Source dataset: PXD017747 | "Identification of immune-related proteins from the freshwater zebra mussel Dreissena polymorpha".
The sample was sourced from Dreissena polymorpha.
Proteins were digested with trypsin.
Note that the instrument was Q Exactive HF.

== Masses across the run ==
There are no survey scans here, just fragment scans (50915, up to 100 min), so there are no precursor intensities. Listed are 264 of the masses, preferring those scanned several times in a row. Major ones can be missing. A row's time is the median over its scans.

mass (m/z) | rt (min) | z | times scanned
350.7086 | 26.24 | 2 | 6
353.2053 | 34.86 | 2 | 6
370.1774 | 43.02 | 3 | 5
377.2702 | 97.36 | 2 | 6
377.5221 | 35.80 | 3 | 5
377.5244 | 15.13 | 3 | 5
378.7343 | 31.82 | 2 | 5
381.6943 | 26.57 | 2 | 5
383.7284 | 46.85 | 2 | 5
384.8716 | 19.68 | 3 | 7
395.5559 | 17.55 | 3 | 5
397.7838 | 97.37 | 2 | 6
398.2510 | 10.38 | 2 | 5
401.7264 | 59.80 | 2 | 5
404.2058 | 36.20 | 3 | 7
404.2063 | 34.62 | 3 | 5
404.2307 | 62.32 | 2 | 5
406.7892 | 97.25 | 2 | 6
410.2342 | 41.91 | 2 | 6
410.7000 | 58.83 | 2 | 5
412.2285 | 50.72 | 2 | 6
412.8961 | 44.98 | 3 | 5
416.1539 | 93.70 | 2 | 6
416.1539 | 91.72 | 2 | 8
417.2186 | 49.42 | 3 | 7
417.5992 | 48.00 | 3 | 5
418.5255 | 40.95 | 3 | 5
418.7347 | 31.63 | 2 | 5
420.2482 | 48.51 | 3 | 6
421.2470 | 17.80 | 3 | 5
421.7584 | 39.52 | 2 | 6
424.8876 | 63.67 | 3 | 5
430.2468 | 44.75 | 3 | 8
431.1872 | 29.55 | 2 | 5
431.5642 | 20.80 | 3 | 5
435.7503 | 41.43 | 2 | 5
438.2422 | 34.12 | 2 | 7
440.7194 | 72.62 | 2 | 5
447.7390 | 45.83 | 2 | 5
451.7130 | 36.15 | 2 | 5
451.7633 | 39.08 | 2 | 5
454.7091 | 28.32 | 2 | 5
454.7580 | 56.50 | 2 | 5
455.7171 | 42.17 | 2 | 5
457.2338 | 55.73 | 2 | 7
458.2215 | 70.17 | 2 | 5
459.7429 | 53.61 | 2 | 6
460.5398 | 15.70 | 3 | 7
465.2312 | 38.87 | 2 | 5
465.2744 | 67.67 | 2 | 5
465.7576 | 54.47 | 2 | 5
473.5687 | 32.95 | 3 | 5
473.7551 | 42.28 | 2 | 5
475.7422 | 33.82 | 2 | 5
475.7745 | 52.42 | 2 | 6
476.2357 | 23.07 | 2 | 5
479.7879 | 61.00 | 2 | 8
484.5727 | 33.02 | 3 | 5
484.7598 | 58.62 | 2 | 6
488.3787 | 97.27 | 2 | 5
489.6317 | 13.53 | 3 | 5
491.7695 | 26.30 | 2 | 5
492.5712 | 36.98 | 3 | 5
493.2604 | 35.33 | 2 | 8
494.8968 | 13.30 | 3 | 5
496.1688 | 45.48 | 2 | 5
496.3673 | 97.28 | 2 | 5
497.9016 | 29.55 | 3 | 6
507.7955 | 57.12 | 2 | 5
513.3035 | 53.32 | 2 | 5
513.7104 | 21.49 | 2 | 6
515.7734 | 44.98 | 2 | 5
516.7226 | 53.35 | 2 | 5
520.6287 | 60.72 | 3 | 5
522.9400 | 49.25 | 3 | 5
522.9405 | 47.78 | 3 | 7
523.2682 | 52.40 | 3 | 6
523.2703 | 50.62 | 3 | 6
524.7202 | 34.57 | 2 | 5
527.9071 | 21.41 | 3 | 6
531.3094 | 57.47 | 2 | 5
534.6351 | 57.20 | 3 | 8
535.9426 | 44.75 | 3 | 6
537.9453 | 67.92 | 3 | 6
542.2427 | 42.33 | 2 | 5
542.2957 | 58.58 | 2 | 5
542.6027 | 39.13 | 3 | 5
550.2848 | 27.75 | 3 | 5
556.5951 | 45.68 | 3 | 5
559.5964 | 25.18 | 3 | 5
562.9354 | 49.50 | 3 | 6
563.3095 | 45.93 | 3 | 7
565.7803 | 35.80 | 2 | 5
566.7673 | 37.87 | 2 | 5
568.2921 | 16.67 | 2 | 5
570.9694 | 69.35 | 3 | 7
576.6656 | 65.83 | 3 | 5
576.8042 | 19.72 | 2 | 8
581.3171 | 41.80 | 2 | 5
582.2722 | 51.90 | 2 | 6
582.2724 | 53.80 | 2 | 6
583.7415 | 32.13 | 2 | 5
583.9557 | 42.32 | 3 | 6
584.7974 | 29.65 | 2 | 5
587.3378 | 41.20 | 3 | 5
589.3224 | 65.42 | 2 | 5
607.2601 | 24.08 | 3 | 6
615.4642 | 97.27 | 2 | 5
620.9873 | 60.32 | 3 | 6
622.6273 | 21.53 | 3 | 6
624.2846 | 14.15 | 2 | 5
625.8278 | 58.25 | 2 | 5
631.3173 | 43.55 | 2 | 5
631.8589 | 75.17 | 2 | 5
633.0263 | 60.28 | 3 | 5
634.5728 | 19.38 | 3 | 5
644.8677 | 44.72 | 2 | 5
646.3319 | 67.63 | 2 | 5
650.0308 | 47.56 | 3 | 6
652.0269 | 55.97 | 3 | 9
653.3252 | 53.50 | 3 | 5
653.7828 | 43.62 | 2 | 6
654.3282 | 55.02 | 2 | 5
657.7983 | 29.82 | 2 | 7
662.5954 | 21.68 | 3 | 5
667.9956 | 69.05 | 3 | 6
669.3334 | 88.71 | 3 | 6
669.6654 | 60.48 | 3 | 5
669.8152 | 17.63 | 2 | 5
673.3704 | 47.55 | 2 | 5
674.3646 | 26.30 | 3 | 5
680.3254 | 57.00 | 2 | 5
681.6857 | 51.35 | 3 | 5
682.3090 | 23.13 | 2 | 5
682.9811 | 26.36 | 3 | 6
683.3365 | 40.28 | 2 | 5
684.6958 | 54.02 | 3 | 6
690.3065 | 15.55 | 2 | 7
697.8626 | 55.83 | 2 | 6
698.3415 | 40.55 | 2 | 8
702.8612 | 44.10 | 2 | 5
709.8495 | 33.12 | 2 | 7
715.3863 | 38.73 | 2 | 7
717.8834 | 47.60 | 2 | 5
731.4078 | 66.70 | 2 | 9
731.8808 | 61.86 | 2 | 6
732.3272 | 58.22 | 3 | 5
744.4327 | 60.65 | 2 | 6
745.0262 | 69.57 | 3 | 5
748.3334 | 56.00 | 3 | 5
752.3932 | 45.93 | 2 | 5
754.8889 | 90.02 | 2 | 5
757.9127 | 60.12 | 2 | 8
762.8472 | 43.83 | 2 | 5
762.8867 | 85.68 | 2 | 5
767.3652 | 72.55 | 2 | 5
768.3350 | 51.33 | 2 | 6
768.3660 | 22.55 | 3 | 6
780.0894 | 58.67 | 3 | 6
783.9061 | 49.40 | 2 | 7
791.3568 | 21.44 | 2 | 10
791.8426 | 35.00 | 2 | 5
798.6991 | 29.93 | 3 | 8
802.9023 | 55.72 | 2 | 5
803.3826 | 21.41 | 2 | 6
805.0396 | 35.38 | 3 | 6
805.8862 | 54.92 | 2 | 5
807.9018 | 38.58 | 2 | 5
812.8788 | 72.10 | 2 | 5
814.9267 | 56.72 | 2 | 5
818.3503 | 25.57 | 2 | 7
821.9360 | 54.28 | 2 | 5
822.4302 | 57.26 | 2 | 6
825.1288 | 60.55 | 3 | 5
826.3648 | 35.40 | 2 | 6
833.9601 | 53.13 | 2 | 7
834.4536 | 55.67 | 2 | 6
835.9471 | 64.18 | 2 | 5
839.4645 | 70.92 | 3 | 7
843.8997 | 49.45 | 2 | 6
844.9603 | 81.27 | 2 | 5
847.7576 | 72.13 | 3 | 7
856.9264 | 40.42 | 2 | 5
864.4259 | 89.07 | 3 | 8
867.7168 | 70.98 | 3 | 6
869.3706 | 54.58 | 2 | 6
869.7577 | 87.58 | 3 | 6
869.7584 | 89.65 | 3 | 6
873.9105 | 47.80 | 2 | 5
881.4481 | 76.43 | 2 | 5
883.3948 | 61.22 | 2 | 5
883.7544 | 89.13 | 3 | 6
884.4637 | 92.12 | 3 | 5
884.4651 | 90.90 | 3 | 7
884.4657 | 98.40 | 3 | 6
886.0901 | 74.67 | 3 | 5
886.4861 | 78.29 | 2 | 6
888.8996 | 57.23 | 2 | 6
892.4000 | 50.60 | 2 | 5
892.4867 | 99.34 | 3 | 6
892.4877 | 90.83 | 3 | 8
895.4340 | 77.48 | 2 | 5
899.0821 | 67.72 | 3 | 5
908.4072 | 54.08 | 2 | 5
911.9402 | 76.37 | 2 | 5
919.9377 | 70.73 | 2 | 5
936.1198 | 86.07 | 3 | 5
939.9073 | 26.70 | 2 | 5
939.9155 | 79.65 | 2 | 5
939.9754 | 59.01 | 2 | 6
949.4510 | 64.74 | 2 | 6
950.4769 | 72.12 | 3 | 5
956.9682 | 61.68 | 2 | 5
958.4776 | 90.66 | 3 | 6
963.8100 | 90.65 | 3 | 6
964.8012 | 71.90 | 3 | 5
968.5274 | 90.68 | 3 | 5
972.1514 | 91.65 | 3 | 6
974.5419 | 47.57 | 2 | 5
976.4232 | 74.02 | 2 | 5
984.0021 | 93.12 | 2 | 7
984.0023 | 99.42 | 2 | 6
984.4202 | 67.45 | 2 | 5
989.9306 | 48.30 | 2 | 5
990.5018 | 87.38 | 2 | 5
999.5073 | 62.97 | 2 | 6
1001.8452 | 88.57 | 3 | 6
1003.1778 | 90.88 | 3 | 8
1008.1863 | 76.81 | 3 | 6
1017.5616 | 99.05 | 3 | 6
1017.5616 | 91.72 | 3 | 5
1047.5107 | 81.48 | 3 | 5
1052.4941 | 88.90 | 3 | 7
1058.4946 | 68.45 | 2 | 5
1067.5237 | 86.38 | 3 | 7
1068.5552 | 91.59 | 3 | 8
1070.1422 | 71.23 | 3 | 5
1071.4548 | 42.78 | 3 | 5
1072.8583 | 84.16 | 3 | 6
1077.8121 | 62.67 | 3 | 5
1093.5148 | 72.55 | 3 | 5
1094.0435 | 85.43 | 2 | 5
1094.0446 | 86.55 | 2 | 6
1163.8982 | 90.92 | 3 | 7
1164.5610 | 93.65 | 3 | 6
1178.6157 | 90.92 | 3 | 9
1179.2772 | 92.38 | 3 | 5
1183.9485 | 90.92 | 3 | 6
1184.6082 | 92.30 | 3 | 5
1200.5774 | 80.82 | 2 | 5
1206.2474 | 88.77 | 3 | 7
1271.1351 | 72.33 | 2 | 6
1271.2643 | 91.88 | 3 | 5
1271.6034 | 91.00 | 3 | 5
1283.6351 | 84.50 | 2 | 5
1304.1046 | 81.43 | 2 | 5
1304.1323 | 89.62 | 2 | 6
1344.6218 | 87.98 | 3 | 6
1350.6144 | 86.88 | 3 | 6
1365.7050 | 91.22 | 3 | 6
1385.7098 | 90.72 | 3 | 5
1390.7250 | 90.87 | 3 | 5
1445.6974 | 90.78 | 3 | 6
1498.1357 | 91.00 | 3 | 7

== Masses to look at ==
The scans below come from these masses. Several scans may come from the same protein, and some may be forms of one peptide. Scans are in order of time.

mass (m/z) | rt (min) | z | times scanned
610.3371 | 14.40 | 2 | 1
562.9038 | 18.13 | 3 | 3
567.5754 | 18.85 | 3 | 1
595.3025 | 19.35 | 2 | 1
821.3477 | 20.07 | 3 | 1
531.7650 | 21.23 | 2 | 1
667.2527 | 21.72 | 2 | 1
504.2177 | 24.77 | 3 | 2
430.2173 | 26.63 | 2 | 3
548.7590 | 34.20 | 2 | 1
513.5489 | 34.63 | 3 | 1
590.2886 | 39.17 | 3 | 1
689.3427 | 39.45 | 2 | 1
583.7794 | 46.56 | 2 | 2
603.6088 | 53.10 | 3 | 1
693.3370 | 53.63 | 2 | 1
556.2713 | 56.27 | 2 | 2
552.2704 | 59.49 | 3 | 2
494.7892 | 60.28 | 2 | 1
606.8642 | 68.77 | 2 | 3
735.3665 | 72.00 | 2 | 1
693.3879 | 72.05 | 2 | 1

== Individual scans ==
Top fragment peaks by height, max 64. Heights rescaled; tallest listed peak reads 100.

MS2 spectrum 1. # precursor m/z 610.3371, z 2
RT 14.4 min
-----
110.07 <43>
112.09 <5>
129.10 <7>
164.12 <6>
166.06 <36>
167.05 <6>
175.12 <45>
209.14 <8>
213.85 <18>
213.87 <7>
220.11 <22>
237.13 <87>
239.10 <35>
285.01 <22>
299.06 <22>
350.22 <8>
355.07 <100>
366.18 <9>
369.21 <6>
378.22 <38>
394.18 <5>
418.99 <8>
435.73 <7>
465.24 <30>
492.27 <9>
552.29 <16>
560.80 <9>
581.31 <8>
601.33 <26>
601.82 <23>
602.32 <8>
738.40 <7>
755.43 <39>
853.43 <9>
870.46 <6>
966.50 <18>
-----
Best match: VHIDHSLSRR
How sure: 0.99
From: Ig-like domain-containing protein (DPMN_161656, A0A9D4EQ48)
Fragment annotation: Imm-H = 110.07, Imm-R-NH3 = 112.09, y1 = 175.12, a2 = 209.14, b2 = 237.13, b3 = 350.22, internal-HID = 366.18, y6-H2O²⁺ = 369.21, y6²⁺ = 378.22, y7²⁺ = 435.73, b4 = 465.24, y8²⁺ = 492.27, y9-NH3²⁺ = 552.29, y9²⁺ = 560.80, p-H2O²⁺ = 601.33, p-NH3²⁺ = 601.82, y6-NH3 = 738.40, y6 = 755.43, y7-NH3 = 853.43, y7 = 870.46, y8-NH3 = 966.50

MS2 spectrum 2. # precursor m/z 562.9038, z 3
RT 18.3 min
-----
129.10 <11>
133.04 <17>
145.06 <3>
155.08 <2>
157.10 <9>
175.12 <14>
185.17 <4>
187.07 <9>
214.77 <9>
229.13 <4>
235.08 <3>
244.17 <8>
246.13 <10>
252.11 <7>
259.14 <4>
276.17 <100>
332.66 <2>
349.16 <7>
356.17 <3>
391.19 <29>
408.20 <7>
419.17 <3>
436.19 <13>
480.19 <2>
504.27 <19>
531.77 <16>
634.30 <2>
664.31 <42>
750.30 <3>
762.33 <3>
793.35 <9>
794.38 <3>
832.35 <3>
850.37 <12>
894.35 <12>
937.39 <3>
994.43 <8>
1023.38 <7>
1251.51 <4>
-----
Best match: SPNHPC[+57.0215]GSGEC[+57.0215]IDTR
How sure: 0.99
From: Ig-like domain-containing protein (DPMN_161656, A0A9D4EQ48)
Fragment annotation: Imm-C(cam) = 133.04, internal-GS = 145.06, a2 = 157.10, y1 = 175.12, internal-GE = 187.07, internal-NH = 252.11, y2-NH3 = 259.14, y2 = 276.17, y5²⁺ = 332.66, internal-PNH = 349.16, y3 = 391.19, a4 = 408.20, b8²⁺ = 419.17, b4 = 436.19, y4 = 504.27, y5 = 664.31, b7 = 750.30, y6 = 793.35, y7-H2O = 832.35, y7 = 850.37, b9 = 894.35, y9 = 994.43, y11 = 1251.51

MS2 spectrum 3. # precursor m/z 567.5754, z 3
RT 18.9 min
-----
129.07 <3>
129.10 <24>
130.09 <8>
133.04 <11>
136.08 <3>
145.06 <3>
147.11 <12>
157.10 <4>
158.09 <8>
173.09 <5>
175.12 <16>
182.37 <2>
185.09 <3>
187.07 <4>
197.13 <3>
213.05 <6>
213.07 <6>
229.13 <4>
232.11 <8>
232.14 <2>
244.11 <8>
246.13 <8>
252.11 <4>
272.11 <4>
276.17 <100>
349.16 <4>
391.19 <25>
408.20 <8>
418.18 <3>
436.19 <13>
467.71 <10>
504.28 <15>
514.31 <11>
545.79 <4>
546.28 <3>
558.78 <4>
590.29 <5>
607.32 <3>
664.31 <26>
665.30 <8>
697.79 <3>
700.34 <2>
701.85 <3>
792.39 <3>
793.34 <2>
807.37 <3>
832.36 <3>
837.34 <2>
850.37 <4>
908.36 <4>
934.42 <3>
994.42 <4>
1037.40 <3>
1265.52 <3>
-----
Compared with scan 2, this peptide measures about 14.01 Da heavier. Shared peaks include scan 2's y1, y2, y3, y4, y5, y6, y7 and y9. Moved by the same mass: scan 2's b9 to 908.36, y11 to 1265.52.
Best match: SPNHPC[+71.0371]GSGEC[+57.0215]IDTR
How sure: 0.75
Other contenders: none of these, probability 0.25
From: Ig-like domain-containing protein (DPMN_161656, A0A9D4EQ48), if the peptide is right
Fragment annotation: Imm-C(cam) = 133.04, internal-GS = 145.06, a2 = 157.10, y1-NH3 = 158.09, y1 = 175.12, b2 = 185.09, internal-GE = 187.07, internal-PC[+71.0371]-CO = 244.11, internal-NH = 252.11, internal-PC[+71.0371] = 272.11, y2 = 276.17, internal-PNH = 349.16, y3 = 391.19, a4 = 408.20, b4-H2O = 418.18, b4 = 436.19, y4 = 504.28, y5 = 664.31, y6 = 793.34, y7-H2O = 832.36, y7 = 850.37, b9 = 908.36, y9 = 994.42, b10 = 1037.40, y11 = 1265.52

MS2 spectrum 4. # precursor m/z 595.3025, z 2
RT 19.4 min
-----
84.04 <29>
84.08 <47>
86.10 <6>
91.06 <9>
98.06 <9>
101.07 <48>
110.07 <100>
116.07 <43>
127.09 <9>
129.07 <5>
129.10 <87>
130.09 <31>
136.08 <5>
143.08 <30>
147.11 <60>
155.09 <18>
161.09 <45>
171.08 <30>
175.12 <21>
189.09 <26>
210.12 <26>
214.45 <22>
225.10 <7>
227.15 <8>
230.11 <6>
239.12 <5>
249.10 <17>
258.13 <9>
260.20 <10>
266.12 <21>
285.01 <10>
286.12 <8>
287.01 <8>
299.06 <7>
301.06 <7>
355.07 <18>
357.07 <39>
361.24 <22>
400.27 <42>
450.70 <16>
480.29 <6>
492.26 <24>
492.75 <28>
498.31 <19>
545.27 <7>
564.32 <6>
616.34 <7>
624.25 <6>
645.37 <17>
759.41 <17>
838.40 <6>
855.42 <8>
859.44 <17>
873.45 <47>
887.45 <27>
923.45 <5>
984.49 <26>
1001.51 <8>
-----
Best match: STQNNFHTLK
How sure: 0.99
From: a variant or close relative of Fibrinogen C-terminal domain-containing protein (DPMN_177885, A0A9D4EDV8)
Fragment annotation: Imm-Q-NH3 = 84.04, Imm-K-NH3 = 84.08, Imm-L/I = 86.10, Imm-Q = 101.07, Imm-H = 110.07, y1-H2O = 129.10, y1-NH3 = 130.09, y1 = 147.11, a2 = 161.09, b2-H2O = 171.08, b2 = 189.09, internal-TQ = 230.11, y2 = 260.20, y3 = 361.24, y4-H2O = 480.29, y8-H2O²⁺ = 492.26, y8-NH3²⁺ = 492.75, y4 = 498.31, y5 = 645.37, y6 = 759.41, y7 = 873.45, y8-NH3 = 984.49, y8 = 1001.51

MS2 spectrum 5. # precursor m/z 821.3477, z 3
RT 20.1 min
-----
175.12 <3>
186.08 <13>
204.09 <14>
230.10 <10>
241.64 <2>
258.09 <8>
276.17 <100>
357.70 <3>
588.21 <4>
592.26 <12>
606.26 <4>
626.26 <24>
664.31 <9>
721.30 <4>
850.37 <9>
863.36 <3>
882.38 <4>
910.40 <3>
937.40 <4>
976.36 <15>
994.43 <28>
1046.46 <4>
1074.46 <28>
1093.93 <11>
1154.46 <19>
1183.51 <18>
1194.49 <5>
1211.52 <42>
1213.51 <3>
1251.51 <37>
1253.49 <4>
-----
Compared with scan 2, the neutral mass is about 775.33 Da heavier. Recurring here: scan 2's y1, y2, y5, y7, y9 and y11. Shifted by that mass: scan 2's b4 to 1211.52 (b11 here).
Best match: VSDTGC[+57.0215]RSPNHPC[+57.0215]GSGEC[+57.0215]IDTR
How sure: 0.90
From: Ig-like domain-containing protein (DPMN_161656, A0A9D4EQ48)
Fragment annotation: y1 = 175.12, internal-PC[+57.0215]-CO = 230.10, internal-PC[+57.0215] = 258.09, y2 = 276.17, internal-PC[+57.0215]GSGE = 588.21, b11²⁺ = 606.26, y11²⁺ = 626.26, y5 = 664.31, y7 = 850.37, b8 = 863.36, y8 = 937.40, y9 = 994.43, b10 = 1074.46, b20²⁺ = 1093.93, y10 = 1154.46, b11-NH3 = 1194.49, b11 = 1211.52, y11 = 1251.51

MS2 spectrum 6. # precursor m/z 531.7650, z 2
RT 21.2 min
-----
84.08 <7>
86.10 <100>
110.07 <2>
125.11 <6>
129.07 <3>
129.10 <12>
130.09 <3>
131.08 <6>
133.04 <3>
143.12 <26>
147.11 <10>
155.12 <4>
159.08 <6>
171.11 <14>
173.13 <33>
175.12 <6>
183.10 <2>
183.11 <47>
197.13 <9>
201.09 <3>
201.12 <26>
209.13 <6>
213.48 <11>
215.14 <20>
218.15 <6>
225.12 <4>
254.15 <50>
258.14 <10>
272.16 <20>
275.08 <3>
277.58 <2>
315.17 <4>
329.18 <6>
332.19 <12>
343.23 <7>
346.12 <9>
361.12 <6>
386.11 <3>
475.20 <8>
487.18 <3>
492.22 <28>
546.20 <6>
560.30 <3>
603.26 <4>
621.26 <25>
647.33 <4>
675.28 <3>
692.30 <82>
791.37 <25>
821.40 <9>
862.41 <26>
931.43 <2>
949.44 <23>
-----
Best match: LSAVAEC[+57.0215]NAK
How sure: 0.99
From: Fibrinogen C-terminal domain-containing protein (DPMN_177885, A0A9D4EDV8)
Fragment annotation: Imm-K-NH3 = 84.08, Imm-L/I = 86.10, y1-H2O = 129.10, y1-NH3 = 130.09, internal-SA-CO = 131.08, Imm-C(cam) = 133.04, internal-AV-CO = 143.12, y1 = 147.11, internal-SA = 159.08, internal-AV = 171.11, a2 = 173.13, b2-H2O = 183.11, internal-AE = 201.09, b2 = 201.12, y2 = 218.15, b3-H2O = 254.15, internal-SAV = 258.14, b3 = 272.16, internal-C[+57.0215]N = 275.08, y3-NH3 = 315.17, internal-SAVA = 329.18, y3 = 332.19, internal-C[+57.0215]NA = 346.12, internal-AEC[+57.0215] = 361.12, y4-NH3 = 475.20, y4 = 492.22, y5-H2O = 603.26, y5 = 621.26, y6-NH3 = 675.28, y6 = 692.30, y7 = 791.37, y8 = 862.41, y9-H2O = 931.43, y9 = 949.44

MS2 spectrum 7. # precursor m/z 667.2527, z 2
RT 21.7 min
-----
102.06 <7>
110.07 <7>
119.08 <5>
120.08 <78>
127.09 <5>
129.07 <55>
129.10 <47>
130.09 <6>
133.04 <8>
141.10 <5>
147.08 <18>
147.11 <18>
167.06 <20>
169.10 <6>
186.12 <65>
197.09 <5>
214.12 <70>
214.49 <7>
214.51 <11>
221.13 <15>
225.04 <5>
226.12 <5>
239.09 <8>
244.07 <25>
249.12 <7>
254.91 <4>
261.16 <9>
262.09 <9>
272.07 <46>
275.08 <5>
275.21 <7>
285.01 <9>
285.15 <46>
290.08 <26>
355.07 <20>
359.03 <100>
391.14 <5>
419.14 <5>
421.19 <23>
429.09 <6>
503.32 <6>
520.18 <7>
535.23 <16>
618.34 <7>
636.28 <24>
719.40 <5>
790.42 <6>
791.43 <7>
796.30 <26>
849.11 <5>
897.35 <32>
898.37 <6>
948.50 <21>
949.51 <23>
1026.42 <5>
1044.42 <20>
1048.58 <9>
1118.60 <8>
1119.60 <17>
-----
Best match: EC[+57.0215]FTC[+57.0215]TNC[+57.0215]NK
How sure: 0.99
From: Uncharacterized protein (DPMN_053199, A0A9D4HQ08)
Fragment annotation: a1 = 102.06, Imm-F = 120.08, y1-H2O = 129.10, y1-NH3 = 130.09, Imm-C(cam) = 133.04, y1 = 147.11, y2 = 261.16, a2 = 262.09, b2-H2O = 272.07, b2 = 290.08, b3-H2O = 419.14, y3 = 421.19, b4-H2O = 520.18, y4 = 535.23, y5 = 636.28, y6 = 796.30, y7 = 897.35, y8-H2O = 1026.42, y8 = 1044.42

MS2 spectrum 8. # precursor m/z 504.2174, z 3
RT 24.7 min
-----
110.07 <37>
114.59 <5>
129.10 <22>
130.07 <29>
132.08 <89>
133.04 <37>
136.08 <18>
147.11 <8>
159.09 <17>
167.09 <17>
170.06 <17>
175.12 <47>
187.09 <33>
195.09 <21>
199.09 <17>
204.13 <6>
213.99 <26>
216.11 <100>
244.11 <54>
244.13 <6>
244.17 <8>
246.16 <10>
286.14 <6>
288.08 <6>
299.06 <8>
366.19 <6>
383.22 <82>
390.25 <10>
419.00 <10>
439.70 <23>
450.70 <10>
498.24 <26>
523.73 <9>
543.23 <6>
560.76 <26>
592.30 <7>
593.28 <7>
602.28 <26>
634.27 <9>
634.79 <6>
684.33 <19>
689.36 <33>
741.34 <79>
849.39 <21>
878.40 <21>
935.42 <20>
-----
Best match: GWM[+15.9949]GQGHGWDHAR
How sure: 0.99
From: Ig-like domain-containing protein (DPMN_161656, A0A9D4EQ48)
Fragment annotation: Imm-H = 110.07, Imm-W = 159.09, internal-GH-CO = 167.09, y1 = 175.12, internal-GH = 195.09, a2 = 216.11, b2 = 244.11, y2 = 246.16, y3-NH3 = 366.19, y3 = 383.22, y7²⁺ = 439.70, y4 = 498.24, y9-NH3²⁺ = 523.73, y10²⁺ = 560.76, y11-CH4SO²⁺ = 602.28, y11²⁺ = 634.27, y5 = 684.33, y6 = 741.34, y7 = 878.40, y8 = 935.42

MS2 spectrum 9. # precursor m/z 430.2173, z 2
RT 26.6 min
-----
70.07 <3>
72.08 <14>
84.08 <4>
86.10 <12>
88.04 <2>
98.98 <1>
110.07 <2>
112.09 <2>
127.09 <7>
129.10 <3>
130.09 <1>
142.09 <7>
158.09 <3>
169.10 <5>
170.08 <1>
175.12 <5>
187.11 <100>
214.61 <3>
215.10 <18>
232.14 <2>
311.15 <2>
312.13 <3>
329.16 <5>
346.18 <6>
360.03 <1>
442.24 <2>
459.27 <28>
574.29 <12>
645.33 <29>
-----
Best match: DVAAAEAGR
How sure: 0.95
From: Fibrinogen C-terminal domain-containing protein (DPMN_177885, A0A9D4EDV8)
Fragment annotation: Imm-V = 72.08, a1 = 88.04, Imm-R-NH3 = 112.09, y1-NH3 = 158.09, y1 = 175.12, a2 = 187.11, b2 = 215.10, y2 = 232.14, y6 = 574.29, y7 = 645.33

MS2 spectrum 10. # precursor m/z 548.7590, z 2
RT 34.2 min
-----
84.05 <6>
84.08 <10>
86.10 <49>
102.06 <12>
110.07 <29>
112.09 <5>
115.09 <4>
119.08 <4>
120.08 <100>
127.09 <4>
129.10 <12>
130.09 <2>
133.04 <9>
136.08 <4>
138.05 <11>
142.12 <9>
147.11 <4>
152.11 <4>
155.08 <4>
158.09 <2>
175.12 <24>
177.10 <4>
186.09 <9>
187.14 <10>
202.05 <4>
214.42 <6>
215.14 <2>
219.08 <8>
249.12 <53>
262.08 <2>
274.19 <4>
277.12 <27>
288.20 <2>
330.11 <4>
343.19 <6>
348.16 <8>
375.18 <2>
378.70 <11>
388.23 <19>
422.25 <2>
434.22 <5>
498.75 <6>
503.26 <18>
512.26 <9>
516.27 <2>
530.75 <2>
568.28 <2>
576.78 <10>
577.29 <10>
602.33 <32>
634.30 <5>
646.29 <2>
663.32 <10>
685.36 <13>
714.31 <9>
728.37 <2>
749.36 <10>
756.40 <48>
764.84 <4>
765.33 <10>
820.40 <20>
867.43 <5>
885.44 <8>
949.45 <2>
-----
Best match: FEAM[+15.9949]VDNVR
How sure: 0.75
Other contenders: none of these, probability 0.25
Fragment annotation: Imm-E-H2O = 84.05, Imm-E = 102.06, Imm-R-NH3 = 112.09, Imm-F = 120.08, y1-NH3 = 158.09, y1 = 175.12, internal-AM[+15.9949] = 219.08, a2 = 249.12, y2 = 274.19, b2 = 277.12, y6-CH4SO²⁺ = 343.19, b3 = 348.16, y6²⁺ = 375.18, y3 = 388.23, y4 = 503.26, y5 = 602.33, y6-CH4SO = 685.36, y6 = 749.36, y7-CH4SO = 756.40, y7 = 820.40, y8 = 949.45

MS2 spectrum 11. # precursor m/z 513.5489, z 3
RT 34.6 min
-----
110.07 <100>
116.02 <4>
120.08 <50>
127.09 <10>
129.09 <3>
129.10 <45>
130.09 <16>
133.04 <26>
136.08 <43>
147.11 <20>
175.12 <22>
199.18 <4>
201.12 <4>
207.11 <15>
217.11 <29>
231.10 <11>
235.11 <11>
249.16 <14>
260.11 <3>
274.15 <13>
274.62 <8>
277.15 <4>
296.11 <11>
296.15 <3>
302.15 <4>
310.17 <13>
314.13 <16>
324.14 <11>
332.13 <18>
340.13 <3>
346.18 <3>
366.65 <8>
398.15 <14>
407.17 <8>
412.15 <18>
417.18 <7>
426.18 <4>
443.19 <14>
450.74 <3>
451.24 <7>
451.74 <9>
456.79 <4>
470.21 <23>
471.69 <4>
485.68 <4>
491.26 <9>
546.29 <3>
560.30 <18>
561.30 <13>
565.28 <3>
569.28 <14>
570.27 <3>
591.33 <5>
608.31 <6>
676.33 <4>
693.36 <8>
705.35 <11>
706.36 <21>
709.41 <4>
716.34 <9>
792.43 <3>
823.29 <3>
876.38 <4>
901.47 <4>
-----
Best match: HWHSDC[+57.0215]FVC[+57.0215]YK
How sure: 0.99
From: Uncharacterized protein (DPMN_053199, A0A9D4HQ08)
Fragment annotation: Imm-H = 110.07, Imm-F = 120.08, y1-H2O = 129.10, y1-NH3 = 130.09, Imm-C(cam) = 133.04, Imm-Y = 136.08, y1 = 147.11, b3²⁺ = 231.10, internal-VC[+57.0215] = 260.11, b4²⁺ = 274.62, a2 = 296.15, y2 = 310.17, b2 = 324.14, b5²⁺ = 332.13, internal-HSD = 340.13, internal-C[+57.0215]FV = 407.17, b6²⁺ = 412.15, b3-H2O = 443.19, y3 = 470.21, b7²⁺ = 485.68, y4 = 569.28, y5 = 716.34, b6 = 823.29, y6 = 876.38

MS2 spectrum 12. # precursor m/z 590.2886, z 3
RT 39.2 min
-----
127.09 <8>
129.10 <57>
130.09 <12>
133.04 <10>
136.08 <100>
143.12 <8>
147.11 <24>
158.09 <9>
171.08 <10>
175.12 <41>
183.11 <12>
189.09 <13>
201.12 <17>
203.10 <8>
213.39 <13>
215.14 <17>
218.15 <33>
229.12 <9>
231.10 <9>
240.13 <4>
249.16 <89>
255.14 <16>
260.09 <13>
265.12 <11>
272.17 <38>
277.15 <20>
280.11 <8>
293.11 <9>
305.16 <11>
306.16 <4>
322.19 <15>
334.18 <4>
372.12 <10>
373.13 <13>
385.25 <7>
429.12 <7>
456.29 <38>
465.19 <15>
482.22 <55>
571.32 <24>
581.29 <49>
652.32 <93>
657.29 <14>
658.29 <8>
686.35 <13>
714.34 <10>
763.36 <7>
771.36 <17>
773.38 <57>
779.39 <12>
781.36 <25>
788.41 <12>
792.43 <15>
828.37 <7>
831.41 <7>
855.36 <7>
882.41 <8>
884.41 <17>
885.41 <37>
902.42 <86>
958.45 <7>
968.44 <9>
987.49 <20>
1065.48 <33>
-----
Best match: ISAENEHGVGEPIEMR selected as M+1
How sure: 0.55
Other contenders: ISAEN[+0.9840]EHGVGEPIEMR, probability 0.05; none of these, probability 0.40
The 1 Da shift has two readings: isotope or deamidation.
From: non-specific serine/threonine protein kinase (DPMN_000993, A0A9D4MKL8), if the peptide is right
Fragment annotation under the best match: y1-NH3 = 158.09, y1 = 175.12, b2-H2O = 183.11, b2 = 201.12, y2 = 306.16, y7 = 831.41, y9 = 987.49

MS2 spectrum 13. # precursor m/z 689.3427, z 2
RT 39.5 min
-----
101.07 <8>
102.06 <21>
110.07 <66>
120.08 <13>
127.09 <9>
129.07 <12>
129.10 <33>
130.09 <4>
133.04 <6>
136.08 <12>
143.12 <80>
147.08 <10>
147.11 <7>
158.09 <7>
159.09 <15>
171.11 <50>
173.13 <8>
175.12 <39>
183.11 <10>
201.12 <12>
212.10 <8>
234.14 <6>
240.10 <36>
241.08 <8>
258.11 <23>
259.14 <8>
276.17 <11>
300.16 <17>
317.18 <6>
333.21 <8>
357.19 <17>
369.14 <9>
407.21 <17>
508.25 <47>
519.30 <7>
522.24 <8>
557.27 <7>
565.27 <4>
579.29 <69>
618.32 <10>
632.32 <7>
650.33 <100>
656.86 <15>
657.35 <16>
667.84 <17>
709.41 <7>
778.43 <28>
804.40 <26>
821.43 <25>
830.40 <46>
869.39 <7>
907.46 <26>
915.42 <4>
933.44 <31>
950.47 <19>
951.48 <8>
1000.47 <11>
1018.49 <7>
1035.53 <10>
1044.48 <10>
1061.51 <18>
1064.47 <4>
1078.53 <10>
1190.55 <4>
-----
Best match: GLEQEK[+43.0058]AATMTR
How sure: 0.90
From: Fibrinogen C-terminal domain-containing protein (DPMN_177885, A0A9D4EDV8)
Fragment annotation: Imm-Q = 101.07, Imm-E = 102.06, a2 = 143.12, y1-NH3 = 158.09, b2 = 171.11, y1 = 175.12, internal-EQ-H2O = 240.10, internal-EQ = 258.11, y2-NH3 = 259.14, y2 = 276.17, b3 = 300.16, y3 = 407.21, y4 = 508.25, y5 = 579.29, y6-H2O = 632.32, y6 = 650.33, y7-NH3 = 804.40, y7 = 821.43, y8-NH3 = 933.44, y8 = 950.47, y9-NH3 = 1061.51, y9 = 1078.53, y10-NH3 = 1190.55

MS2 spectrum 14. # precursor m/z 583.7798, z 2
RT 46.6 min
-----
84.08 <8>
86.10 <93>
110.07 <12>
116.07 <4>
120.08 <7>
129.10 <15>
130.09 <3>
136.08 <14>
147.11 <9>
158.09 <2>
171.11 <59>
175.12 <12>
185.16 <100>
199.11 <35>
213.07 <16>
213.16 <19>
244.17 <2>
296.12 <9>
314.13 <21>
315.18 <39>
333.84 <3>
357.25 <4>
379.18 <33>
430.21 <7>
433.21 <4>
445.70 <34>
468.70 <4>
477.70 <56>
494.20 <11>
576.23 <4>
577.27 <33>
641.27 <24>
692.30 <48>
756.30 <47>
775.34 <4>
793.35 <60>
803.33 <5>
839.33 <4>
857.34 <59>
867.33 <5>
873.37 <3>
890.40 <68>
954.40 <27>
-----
Best match: LVPTDFDGM[+15.9949]R
How sure: 0.75
Other contenders: none of these, probability 0.25
Fragment annotation: Imm-L/I = 86.10, Imm-F = 120.08, y1-NH3 = 158.09, internal-PT-CO = 171.11, y1 = 175.12, a2 = 185.16, internal-PT = 199.11, b2 = 213.16, internal-PTD-H2O = 296.12, internal-PTD = 314.13, y3-CH4SO = 315.18, y3 = 379.18, y4-CH4SO = 430.21, y8-CH4SO²⁺ = 445.70, y8-H2O²⁺ = 468.70, y8²⁺ = 477.70, y4 = 494.20, internal-PTDFD = 576.23, y5-CH4SO = 577.27, y5 = 641.27, y6-CH4SO = 692.30, y6 = 756.30, y7-CH4SO = 793.35, y7-H2O = 839.33, y7 = 857.34, y8-CH4SO = 890.40, y8 = 954.40

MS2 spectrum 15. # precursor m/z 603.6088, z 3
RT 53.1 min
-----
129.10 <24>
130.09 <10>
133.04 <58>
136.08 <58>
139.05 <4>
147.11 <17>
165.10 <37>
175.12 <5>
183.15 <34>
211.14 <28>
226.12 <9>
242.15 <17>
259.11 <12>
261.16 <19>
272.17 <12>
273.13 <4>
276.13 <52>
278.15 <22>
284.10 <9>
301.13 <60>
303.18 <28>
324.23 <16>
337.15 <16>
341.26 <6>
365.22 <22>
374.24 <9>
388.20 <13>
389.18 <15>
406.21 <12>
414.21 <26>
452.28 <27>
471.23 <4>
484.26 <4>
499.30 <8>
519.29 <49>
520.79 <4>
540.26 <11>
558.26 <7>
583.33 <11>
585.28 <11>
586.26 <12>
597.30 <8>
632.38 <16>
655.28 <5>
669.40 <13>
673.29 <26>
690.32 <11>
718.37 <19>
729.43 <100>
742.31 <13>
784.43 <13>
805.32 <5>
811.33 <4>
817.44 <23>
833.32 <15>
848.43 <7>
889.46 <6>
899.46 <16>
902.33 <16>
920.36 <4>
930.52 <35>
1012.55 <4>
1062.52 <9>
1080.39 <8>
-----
Best match: no peptide assigned

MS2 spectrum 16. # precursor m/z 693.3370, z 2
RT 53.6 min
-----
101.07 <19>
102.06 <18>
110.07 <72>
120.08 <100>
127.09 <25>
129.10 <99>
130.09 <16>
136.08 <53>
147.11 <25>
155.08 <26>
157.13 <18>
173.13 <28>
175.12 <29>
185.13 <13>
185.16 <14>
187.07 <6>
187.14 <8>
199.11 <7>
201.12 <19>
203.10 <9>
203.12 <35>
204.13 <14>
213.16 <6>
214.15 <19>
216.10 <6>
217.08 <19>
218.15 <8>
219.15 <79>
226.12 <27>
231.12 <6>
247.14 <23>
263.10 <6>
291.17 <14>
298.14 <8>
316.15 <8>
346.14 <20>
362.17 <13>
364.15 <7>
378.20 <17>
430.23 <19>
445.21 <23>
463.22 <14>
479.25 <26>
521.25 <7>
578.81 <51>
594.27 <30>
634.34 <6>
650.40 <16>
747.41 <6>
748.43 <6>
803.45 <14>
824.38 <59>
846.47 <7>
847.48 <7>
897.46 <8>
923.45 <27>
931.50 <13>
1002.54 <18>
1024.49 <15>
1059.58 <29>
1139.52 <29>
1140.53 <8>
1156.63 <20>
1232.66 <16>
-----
Best match: VFDTVMVDTSSGK
How sure: 0.99
From: 40S ribosomal protein S4 (DPMN_049234, A0A9D4HLY9)
Fragment annotation: Imm-F = 120.08, y1-H2O = 129.10, y1-NH3 = 130.09, y1 = 147.11, y2 = 204.13, a2 = 219.15, b2 = 247.14, y3 = 291.17, internal-DTV-H2O = 298.14, internal-DTV = 316.15, internal-FDT-H2O = 346.14, b3 = 362.17, internal-FDT = 364.15, y4 = 378.20, b4-H2O = 445.21, b4 = 463.22, y5 = 479.25, y6 = 594.27, y8 = 824.38, y9 = 923.45, y10 = 1024.49, y11 = 1139.52
Further peaks fit a co-eluting peptide: MVPGAGATEIELAK [z=2] - y2 = 218.15, y7 = 803.45, y9 = 931.50, y10 = 1002.54, y12 = 1156.63

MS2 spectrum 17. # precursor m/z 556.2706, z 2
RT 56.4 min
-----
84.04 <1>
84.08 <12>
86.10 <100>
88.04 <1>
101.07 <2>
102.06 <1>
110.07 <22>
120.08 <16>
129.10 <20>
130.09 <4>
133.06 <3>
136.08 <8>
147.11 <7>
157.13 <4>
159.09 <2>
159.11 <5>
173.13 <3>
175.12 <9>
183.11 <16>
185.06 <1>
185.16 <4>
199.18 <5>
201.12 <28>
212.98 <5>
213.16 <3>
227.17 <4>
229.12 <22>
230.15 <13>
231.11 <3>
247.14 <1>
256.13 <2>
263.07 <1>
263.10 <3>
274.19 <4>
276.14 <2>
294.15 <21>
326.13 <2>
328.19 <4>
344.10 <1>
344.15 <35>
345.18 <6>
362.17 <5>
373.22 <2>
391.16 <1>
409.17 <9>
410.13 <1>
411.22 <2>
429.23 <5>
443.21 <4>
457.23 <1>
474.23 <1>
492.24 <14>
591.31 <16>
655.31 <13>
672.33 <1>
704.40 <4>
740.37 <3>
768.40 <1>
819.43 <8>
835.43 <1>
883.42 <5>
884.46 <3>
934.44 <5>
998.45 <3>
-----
Best match: LDDIVFDM[+15.9949]K
How sure: 0.99
From: Fibrinogen C-terminal domain-containing protein (DPMN_177885, A0A9D4EDV8)
Fragment annotation: Imm-K-NH3 = 84.08, Imm-L/I = 86.10, Imm-D = 88.04, Imm-F = 120.08, y1-H2O = 129.10, y1-NH3 = 130.09, y1 = 147.11, internal-IV-CO = 185.16, a2 = 201.12, internal-IV = 213.16, b2 = 229.12, y2-CH4SO = 230.15, internal-VF = 247.14, internal-DM[+15.9949] = 263.07, internal-FD = 263.10, y2-H2O = 276.14, y2 = 294.15, b3-H2O = 326.13, internal-DIV = 328.19, b3 = 344.15, internal-VFD = 362.17, y3-H2O = 391.16, y3 = 409.17, internal-FDM[+15.9949] = 410.13, a4 = 429.23, internal-DDIV = 443.21, b4 = 457.23, y4-CH4SO = 492.24, y5-CH4SO = 591.31, y5 = 655.31, y6-CH4SO = 704.40, y6 = 768.40, y7-CH4SO = 819.43, y7 = 883.42, y8 = 998.45

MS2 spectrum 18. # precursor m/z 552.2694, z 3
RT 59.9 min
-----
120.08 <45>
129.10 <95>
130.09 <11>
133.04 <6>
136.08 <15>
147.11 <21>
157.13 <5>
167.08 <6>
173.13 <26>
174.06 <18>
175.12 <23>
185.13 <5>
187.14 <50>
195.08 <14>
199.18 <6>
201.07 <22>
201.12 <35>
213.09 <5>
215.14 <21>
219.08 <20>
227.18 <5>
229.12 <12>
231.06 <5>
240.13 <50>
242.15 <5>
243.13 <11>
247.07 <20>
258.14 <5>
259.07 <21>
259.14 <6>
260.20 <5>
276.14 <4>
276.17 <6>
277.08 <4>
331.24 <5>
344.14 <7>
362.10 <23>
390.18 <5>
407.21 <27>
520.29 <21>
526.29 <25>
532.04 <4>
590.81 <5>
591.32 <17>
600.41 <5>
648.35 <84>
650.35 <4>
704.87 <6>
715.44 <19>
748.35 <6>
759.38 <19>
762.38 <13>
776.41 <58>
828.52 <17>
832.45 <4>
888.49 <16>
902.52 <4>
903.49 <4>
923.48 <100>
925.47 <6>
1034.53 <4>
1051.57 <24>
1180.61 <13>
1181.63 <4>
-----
Best match: MDDIEKFQGAIMTR
How sure: 0.99
From: Fibrinogen C-terminal domain-containing protein (DPMN_177885, A0A9D4EDV8)
Fragment annotation: Imm-F = 120.08, internal-AI-CO = 157.13, y1 = 175.12, internal-AI = 185.13, internal-DI-CO = 201.12, internal-IE-CO = 215.14, a2 = 219.08, internal-DI = 229.12, internal-DD = 231.06, internal-EK-H2O = 240.13, internal-GAI = 242.15, internal-IE = 243.13, b2 = 247.07, internal-EK = 258.14, y2-NH3 = 259.14, internal-FQ = 276.14, y2 = 276.17, internal-DDI = 344.14, b3 = 362.10, y3-NH3 = 390.18, y3 = 407.21, y4 = 520.29, y9²⁺ = 526.29, y10²⁺ = 590.81, y5 = 591.32, y6 = 648.35, y12²⁺ = 704.87, y7-NH3 = 759.38, y13²⁺ = 762.38, y7 = 776.41, y8 = 923.48, y9 = 1051.57, y10 = 1180.61

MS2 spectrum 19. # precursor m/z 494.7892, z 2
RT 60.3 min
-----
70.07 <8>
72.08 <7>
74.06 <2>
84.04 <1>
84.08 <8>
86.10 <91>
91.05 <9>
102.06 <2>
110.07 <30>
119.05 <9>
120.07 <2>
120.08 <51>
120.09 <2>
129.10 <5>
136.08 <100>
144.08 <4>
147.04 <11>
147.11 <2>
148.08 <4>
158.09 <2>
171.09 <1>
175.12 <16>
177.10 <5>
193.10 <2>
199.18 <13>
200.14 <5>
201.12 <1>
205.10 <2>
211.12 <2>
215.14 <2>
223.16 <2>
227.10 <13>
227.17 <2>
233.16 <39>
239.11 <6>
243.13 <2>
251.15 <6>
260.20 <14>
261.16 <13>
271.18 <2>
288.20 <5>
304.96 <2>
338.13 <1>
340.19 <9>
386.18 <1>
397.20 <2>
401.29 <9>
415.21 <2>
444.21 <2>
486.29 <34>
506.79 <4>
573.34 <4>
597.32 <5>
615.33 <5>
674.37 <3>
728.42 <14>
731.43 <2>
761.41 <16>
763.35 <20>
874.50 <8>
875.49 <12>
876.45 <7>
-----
Best match: LFIEPEIK
How sure: 0.95
From: non-specific serine/threonine protein kinase (DPMN_000993, A0A9D4MKL8)
Fragment annotation: Imm-P = 70.07, Imm-E-H2O = 84.04, Imm-K-NH3 = 84.08, Imm-L/I = 86.10, Imm-E = 102.06, Imm-F = 120.08, y1-H2O = 129.10, y1 = 147.11, internal-IE-CO = 215.14, internal-EP = 227.10, a2 = 233.16, internal-IE = 243.13, y2 = 260.20, b2 = 261.16, internal-IEP = 340.19, y4 = 486.29, y5-H2O = 597.32, y5 = 615.33, y6 = 728.42, y7 = 875.49
Further peaks fit a co-eluting peptide: YGFTHLSTGDLLR [z=3] - y1 = 175.12, y2 = 288.20, y3 = 401.29, y5 = 573.34, y7 = 761.41, y8 = 874.50

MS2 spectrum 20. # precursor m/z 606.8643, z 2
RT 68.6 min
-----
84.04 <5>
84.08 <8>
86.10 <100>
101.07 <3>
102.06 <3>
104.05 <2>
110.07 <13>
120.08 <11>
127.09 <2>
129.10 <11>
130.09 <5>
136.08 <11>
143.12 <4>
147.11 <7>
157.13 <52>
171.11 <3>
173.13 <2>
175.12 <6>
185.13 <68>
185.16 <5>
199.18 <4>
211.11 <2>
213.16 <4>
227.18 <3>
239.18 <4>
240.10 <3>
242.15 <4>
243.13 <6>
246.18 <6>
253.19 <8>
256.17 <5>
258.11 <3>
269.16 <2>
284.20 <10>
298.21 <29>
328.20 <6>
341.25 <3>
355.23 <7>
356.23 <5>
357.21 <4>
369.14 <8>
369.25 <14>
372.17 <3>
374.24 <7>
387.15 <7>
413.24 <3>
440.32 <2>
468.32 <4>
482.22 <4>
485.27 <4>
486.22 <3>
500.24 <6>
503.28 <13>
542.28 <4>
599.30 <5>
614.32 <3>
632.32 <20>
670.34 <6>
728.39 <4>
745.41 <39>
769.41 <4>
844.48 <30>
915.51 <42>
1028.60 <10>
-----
Best match: ALIAVIEEQVK
How sure: 0.99
From: Fibrinogen C-terminal domain-containing protein (DPMN_177885, A0A9D4EDV8)
Fragment annotation: Imm-E-H2O = 84.04, Imm-K-NH3 = 84.08, Imm-L/I = 86.10, Imm-Q = 101.07, Imm-E = 102.06, y1-H2O = 129.10, y1-NH3 = 130.09, internal-AV-CO = 143.12, y1 = 147.11, a2 = 157.13, internal-AV = 171.11, b2 = 185.13, internal-VI-CO = 185.16, internal-LI-CO = 199.18, internal-VI = 213.16, internal-LI = 227.18, internal-EQ-H2O = 240.10, internal-IE = 243.13, y2 = 246.18, internal-EQ = 258.11, internal-IAV = 284.20, b3 = 298.21, a4 = 341.25, y3-H2O = 356.23, y3-NH3 = 357.21, b4 = 369.25, internal-IEE = 372.17, y3 = 374.24, internal-EEQ = 387.15, internal-AVIE = 413.24, a5 = 440.32, b5 = 468.32, y4-H2O = 485.27, internal-EEQV = 486.22, internal-IEEQ = 500.24, y4 = 503.28, y5-H2O = 614.32, y5 = 632.32, y6-NH3 = 728.39, y6 = 745.41, y7 = 844.48, y8 = 915.51, y9 = 1028.60

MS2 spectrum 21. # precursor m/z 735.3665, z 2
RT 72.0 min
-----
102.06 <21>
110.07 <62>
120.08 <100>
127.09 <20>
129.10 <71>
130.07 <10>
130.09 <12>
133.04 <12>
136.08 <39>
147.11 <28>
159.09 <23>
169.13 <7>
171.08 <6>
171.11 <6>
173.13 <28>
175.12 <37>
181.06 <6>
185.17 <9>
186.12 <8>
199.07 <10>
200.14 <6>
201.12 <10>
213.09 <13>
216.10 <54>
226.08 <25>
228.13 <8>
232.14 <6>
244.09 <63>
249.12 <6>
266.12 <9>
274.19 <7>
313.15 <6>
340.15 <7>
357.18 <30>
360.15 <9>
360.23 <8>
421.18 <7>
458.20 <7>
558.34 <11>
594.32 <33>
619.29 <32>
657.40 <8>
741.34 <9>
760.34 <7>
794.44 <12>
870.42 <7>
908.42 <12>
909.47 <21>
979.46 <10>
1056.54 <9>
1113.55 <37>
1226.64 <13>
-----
Best match: NELGFDTVSFNVK
How sure: 0.99
From: non-specific serine/threonine protein kinase (DPMN_000993, A0A9D4MKL8)
Fragment annotation: Imm-E = 102.06, Imm-F = 120.08, y1-H2O = 129.10, y1-NH3 = 130.09, y1 = 147.11, internal-LG = 171.11, internal-TV-CO = 173.13, internal-TV = 201.12, a2 = 216.10, b2-H2O = 226.08, b2 = 244.09, b3-NH3 = 340.15, b3 = 357.18, y3 = 360.23, y5 = 594.32, y7 = 794.44, y8 = 909.47, y9 = 1056.54, y10 = 1113.55, y11 = 1226.64

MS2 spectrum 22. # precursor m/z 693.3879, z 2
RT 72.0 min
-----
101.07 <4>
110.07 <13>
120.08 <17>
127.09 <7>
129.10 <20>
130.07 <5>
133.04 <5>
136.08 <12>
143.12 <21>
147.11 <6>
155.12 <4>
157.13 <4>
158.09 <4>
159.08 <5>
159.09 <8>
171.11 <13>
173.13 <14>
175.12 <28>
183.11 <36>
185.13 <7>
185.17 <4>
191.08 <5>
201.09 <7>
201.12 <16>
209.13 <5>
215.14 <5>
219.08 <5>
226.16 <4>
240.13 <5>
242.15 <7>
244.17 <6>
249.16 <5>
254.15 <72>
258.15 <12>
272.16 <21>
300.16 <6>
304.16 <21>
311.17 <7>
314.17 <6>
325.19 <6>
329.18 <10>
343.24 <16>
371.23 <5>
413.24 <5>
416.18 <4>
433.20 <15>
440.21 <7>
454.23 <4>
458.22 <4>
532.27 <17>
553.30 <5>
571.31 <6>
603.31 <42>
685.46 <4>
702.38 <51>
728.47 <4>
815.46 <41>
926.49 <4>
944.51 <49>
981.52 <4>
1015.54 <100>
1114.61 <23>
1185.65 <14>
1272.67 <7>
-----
Best match: LSAVAELVAVEER
How sure: 0.99
From: a variant or close relative of Fibrinogen C-terminal domain-containing protein (DPMN_177885, A0A9D4EDV8)
Fragment annotation: internal-AV-CO = 143.12, y1-NH3 = 158.09, internal-SA = 159.08, internal-AV = 171.11, a2 = 173.13, y1 = 175.12, b2-H2O = 183.11, internal-AE = 201.09, b2 = 201.12, internal-SAV-H2O = 240.13, internal-AVA = 242.15, a3 = 244.17, b3-H2O = 254.15, internal-SAV = 258.15, b3 = 272.16, internal-VAE = 300.16, y2 = 304.16, internal-AEL = 314.17, internal-SAVA = 329.18, a4 = 343.24, b4 = 371.23, internal-VAEL = 413.24, y3-NH3 = 416.18, y3 = 433.20, y4 = 532.27, b6-H2O = 553.30, b6 = 571.31, y5 = 603.31, y6 = 702.38, y7 = 815.46, y8-H2O = 926.49, y8 = 944.51, y9 = 1015.54, y10 = 1114.61, y11 = 1185.65

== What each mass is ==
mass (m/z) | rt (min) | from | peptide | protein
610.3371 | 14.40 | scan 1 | VHIDHSLSRR | Ig-like domain-containing protein (A0A9D4EQ48)
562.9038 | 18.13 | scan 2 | SPNHPC[+57.0215]GSGEC[+57.0215]IDTR | Ig-like domain-containing protein (A0A9D4EQ48)
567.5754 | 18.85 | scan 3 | SPNHPC[+71.0371]GSGEC[+57.0215]IDTR (uncertain) | Ig-like domain-containing protein (A0A9D4EQ48), if the peptide is right
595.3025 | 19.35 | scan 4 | STQNNFHTLK | a variant or close relative of Fibrinogen C-terminal domain-containing protein (A0A9D4EDV8)
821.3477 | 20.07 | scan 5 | VSDTGC[+57.0215]RSPNHPC[+57.0215]GSGEC[+57.0215]IDTR | Ig-like domain-containing protein (A0A9D4EQ48)
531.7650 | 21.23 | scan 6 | LSAVAEC[+57.0215]NAK | Fibrinogen C-terminal domain-containing protein (A0A9D4EDV8)
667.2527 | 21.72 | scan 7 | EC[+57.0215]FTC[+57.0215]TNC[+57.0215]NK | Uncharacterized protein (A0A9D4HQ08)
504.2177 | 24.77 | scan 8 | GWM[+15.9949]GQGHGWDHAR | Ig-like domain-containing protein (A0A9D4EQ48)
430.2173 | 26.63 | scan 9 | DVAAAEAGR | Fibrinogen C-terminal domain-containing protein (A0A9D4EDV8)
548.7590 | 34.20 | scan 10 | FEAM[+15.9949]VDNVR (uncertain) | -
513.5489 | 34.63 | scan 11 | HWHSDC[+57.0215]FVC[+57.0215]YK | Uncharacterized protein (A0A9D4HQ08)
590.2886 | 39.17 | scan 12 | ISAENEHGVGEPIEMR selected as M+1 (uncertain) | non-specific serine/threonine protein kinase (A0A9D4MKL8), if the peptide is right
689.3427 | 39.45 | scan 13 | GLEQEK[+43.0058]AATMTR | Fibrinogen C-terminal domain-containing protein (A0A9D4EDV8)
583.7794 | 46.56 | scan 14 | LVPTDFDGM[+15.9949]R (uncertain) | -
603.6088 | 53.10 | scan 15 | unknown | -
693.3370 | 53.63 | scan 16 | VFDTVMVDTSSGK | 40S ribosomal protein S4 (A0A9D4HLY9)
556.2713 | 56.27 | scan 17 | LDDIVFDM[+15.9949]K | Fibrinogen C-terminal domain-containing protein (A0A9D4EDV8)
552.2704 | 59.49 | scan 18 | MDDIEKFQGAIMTR | Fibrinogen C-terminal domain-containing protein (A0A9D4EDV8)
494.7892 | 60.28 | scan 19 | LFIEPEIK | non-specific serine/threonine protein kinase (A0A9D4MKL8)
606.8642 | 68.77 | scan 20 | ALIAVIEEQVK | Fibrinogen C-terminal domain-containing protein (A0A9D4EDV8)
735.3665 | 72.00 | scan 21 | NELGFDTVSFNVK | non-specific serine/threonine protein kinase (A0A9D4MKL8)
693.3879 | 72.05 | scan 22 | LSAVAELVAVEER | a variant or close relative of Fibrinogen C-terminal domain-containing protein (A0A9D4EDV8)

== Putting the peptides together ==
- Scans 1, 2, 5 and 8: 4 peptides of Ig-like domain-containing protein (DPMN_161656, A0A9D4EQ48). These scans cover residues 76-85, 106-118 and 184-205 of its 267 residues. Scan 3 may belong here too.
- Scans 4, 6, 9, 13, 17, 18, 20 and 22: 8 peptides of Fibrinogen C-terminal domain-containing protein (DPMN_177885, A0A9D4EDV8) or of its close relatives.
- Scans 7 and 11: 2 peptides of Uncharacterized protein (DPMN_053199, A0A9D4HQ08). These scans cover residues 438-447 and 497-507 of its 532 residues.
- Scans 19 and 21: 2 peptides of non-specific serine/threonine protein kinase (DPMN_000993, A0A9D4MKL8). These scans cover residues 613-620 and 2076-2088 of its 2639 residues. Scan 12 may belong here too.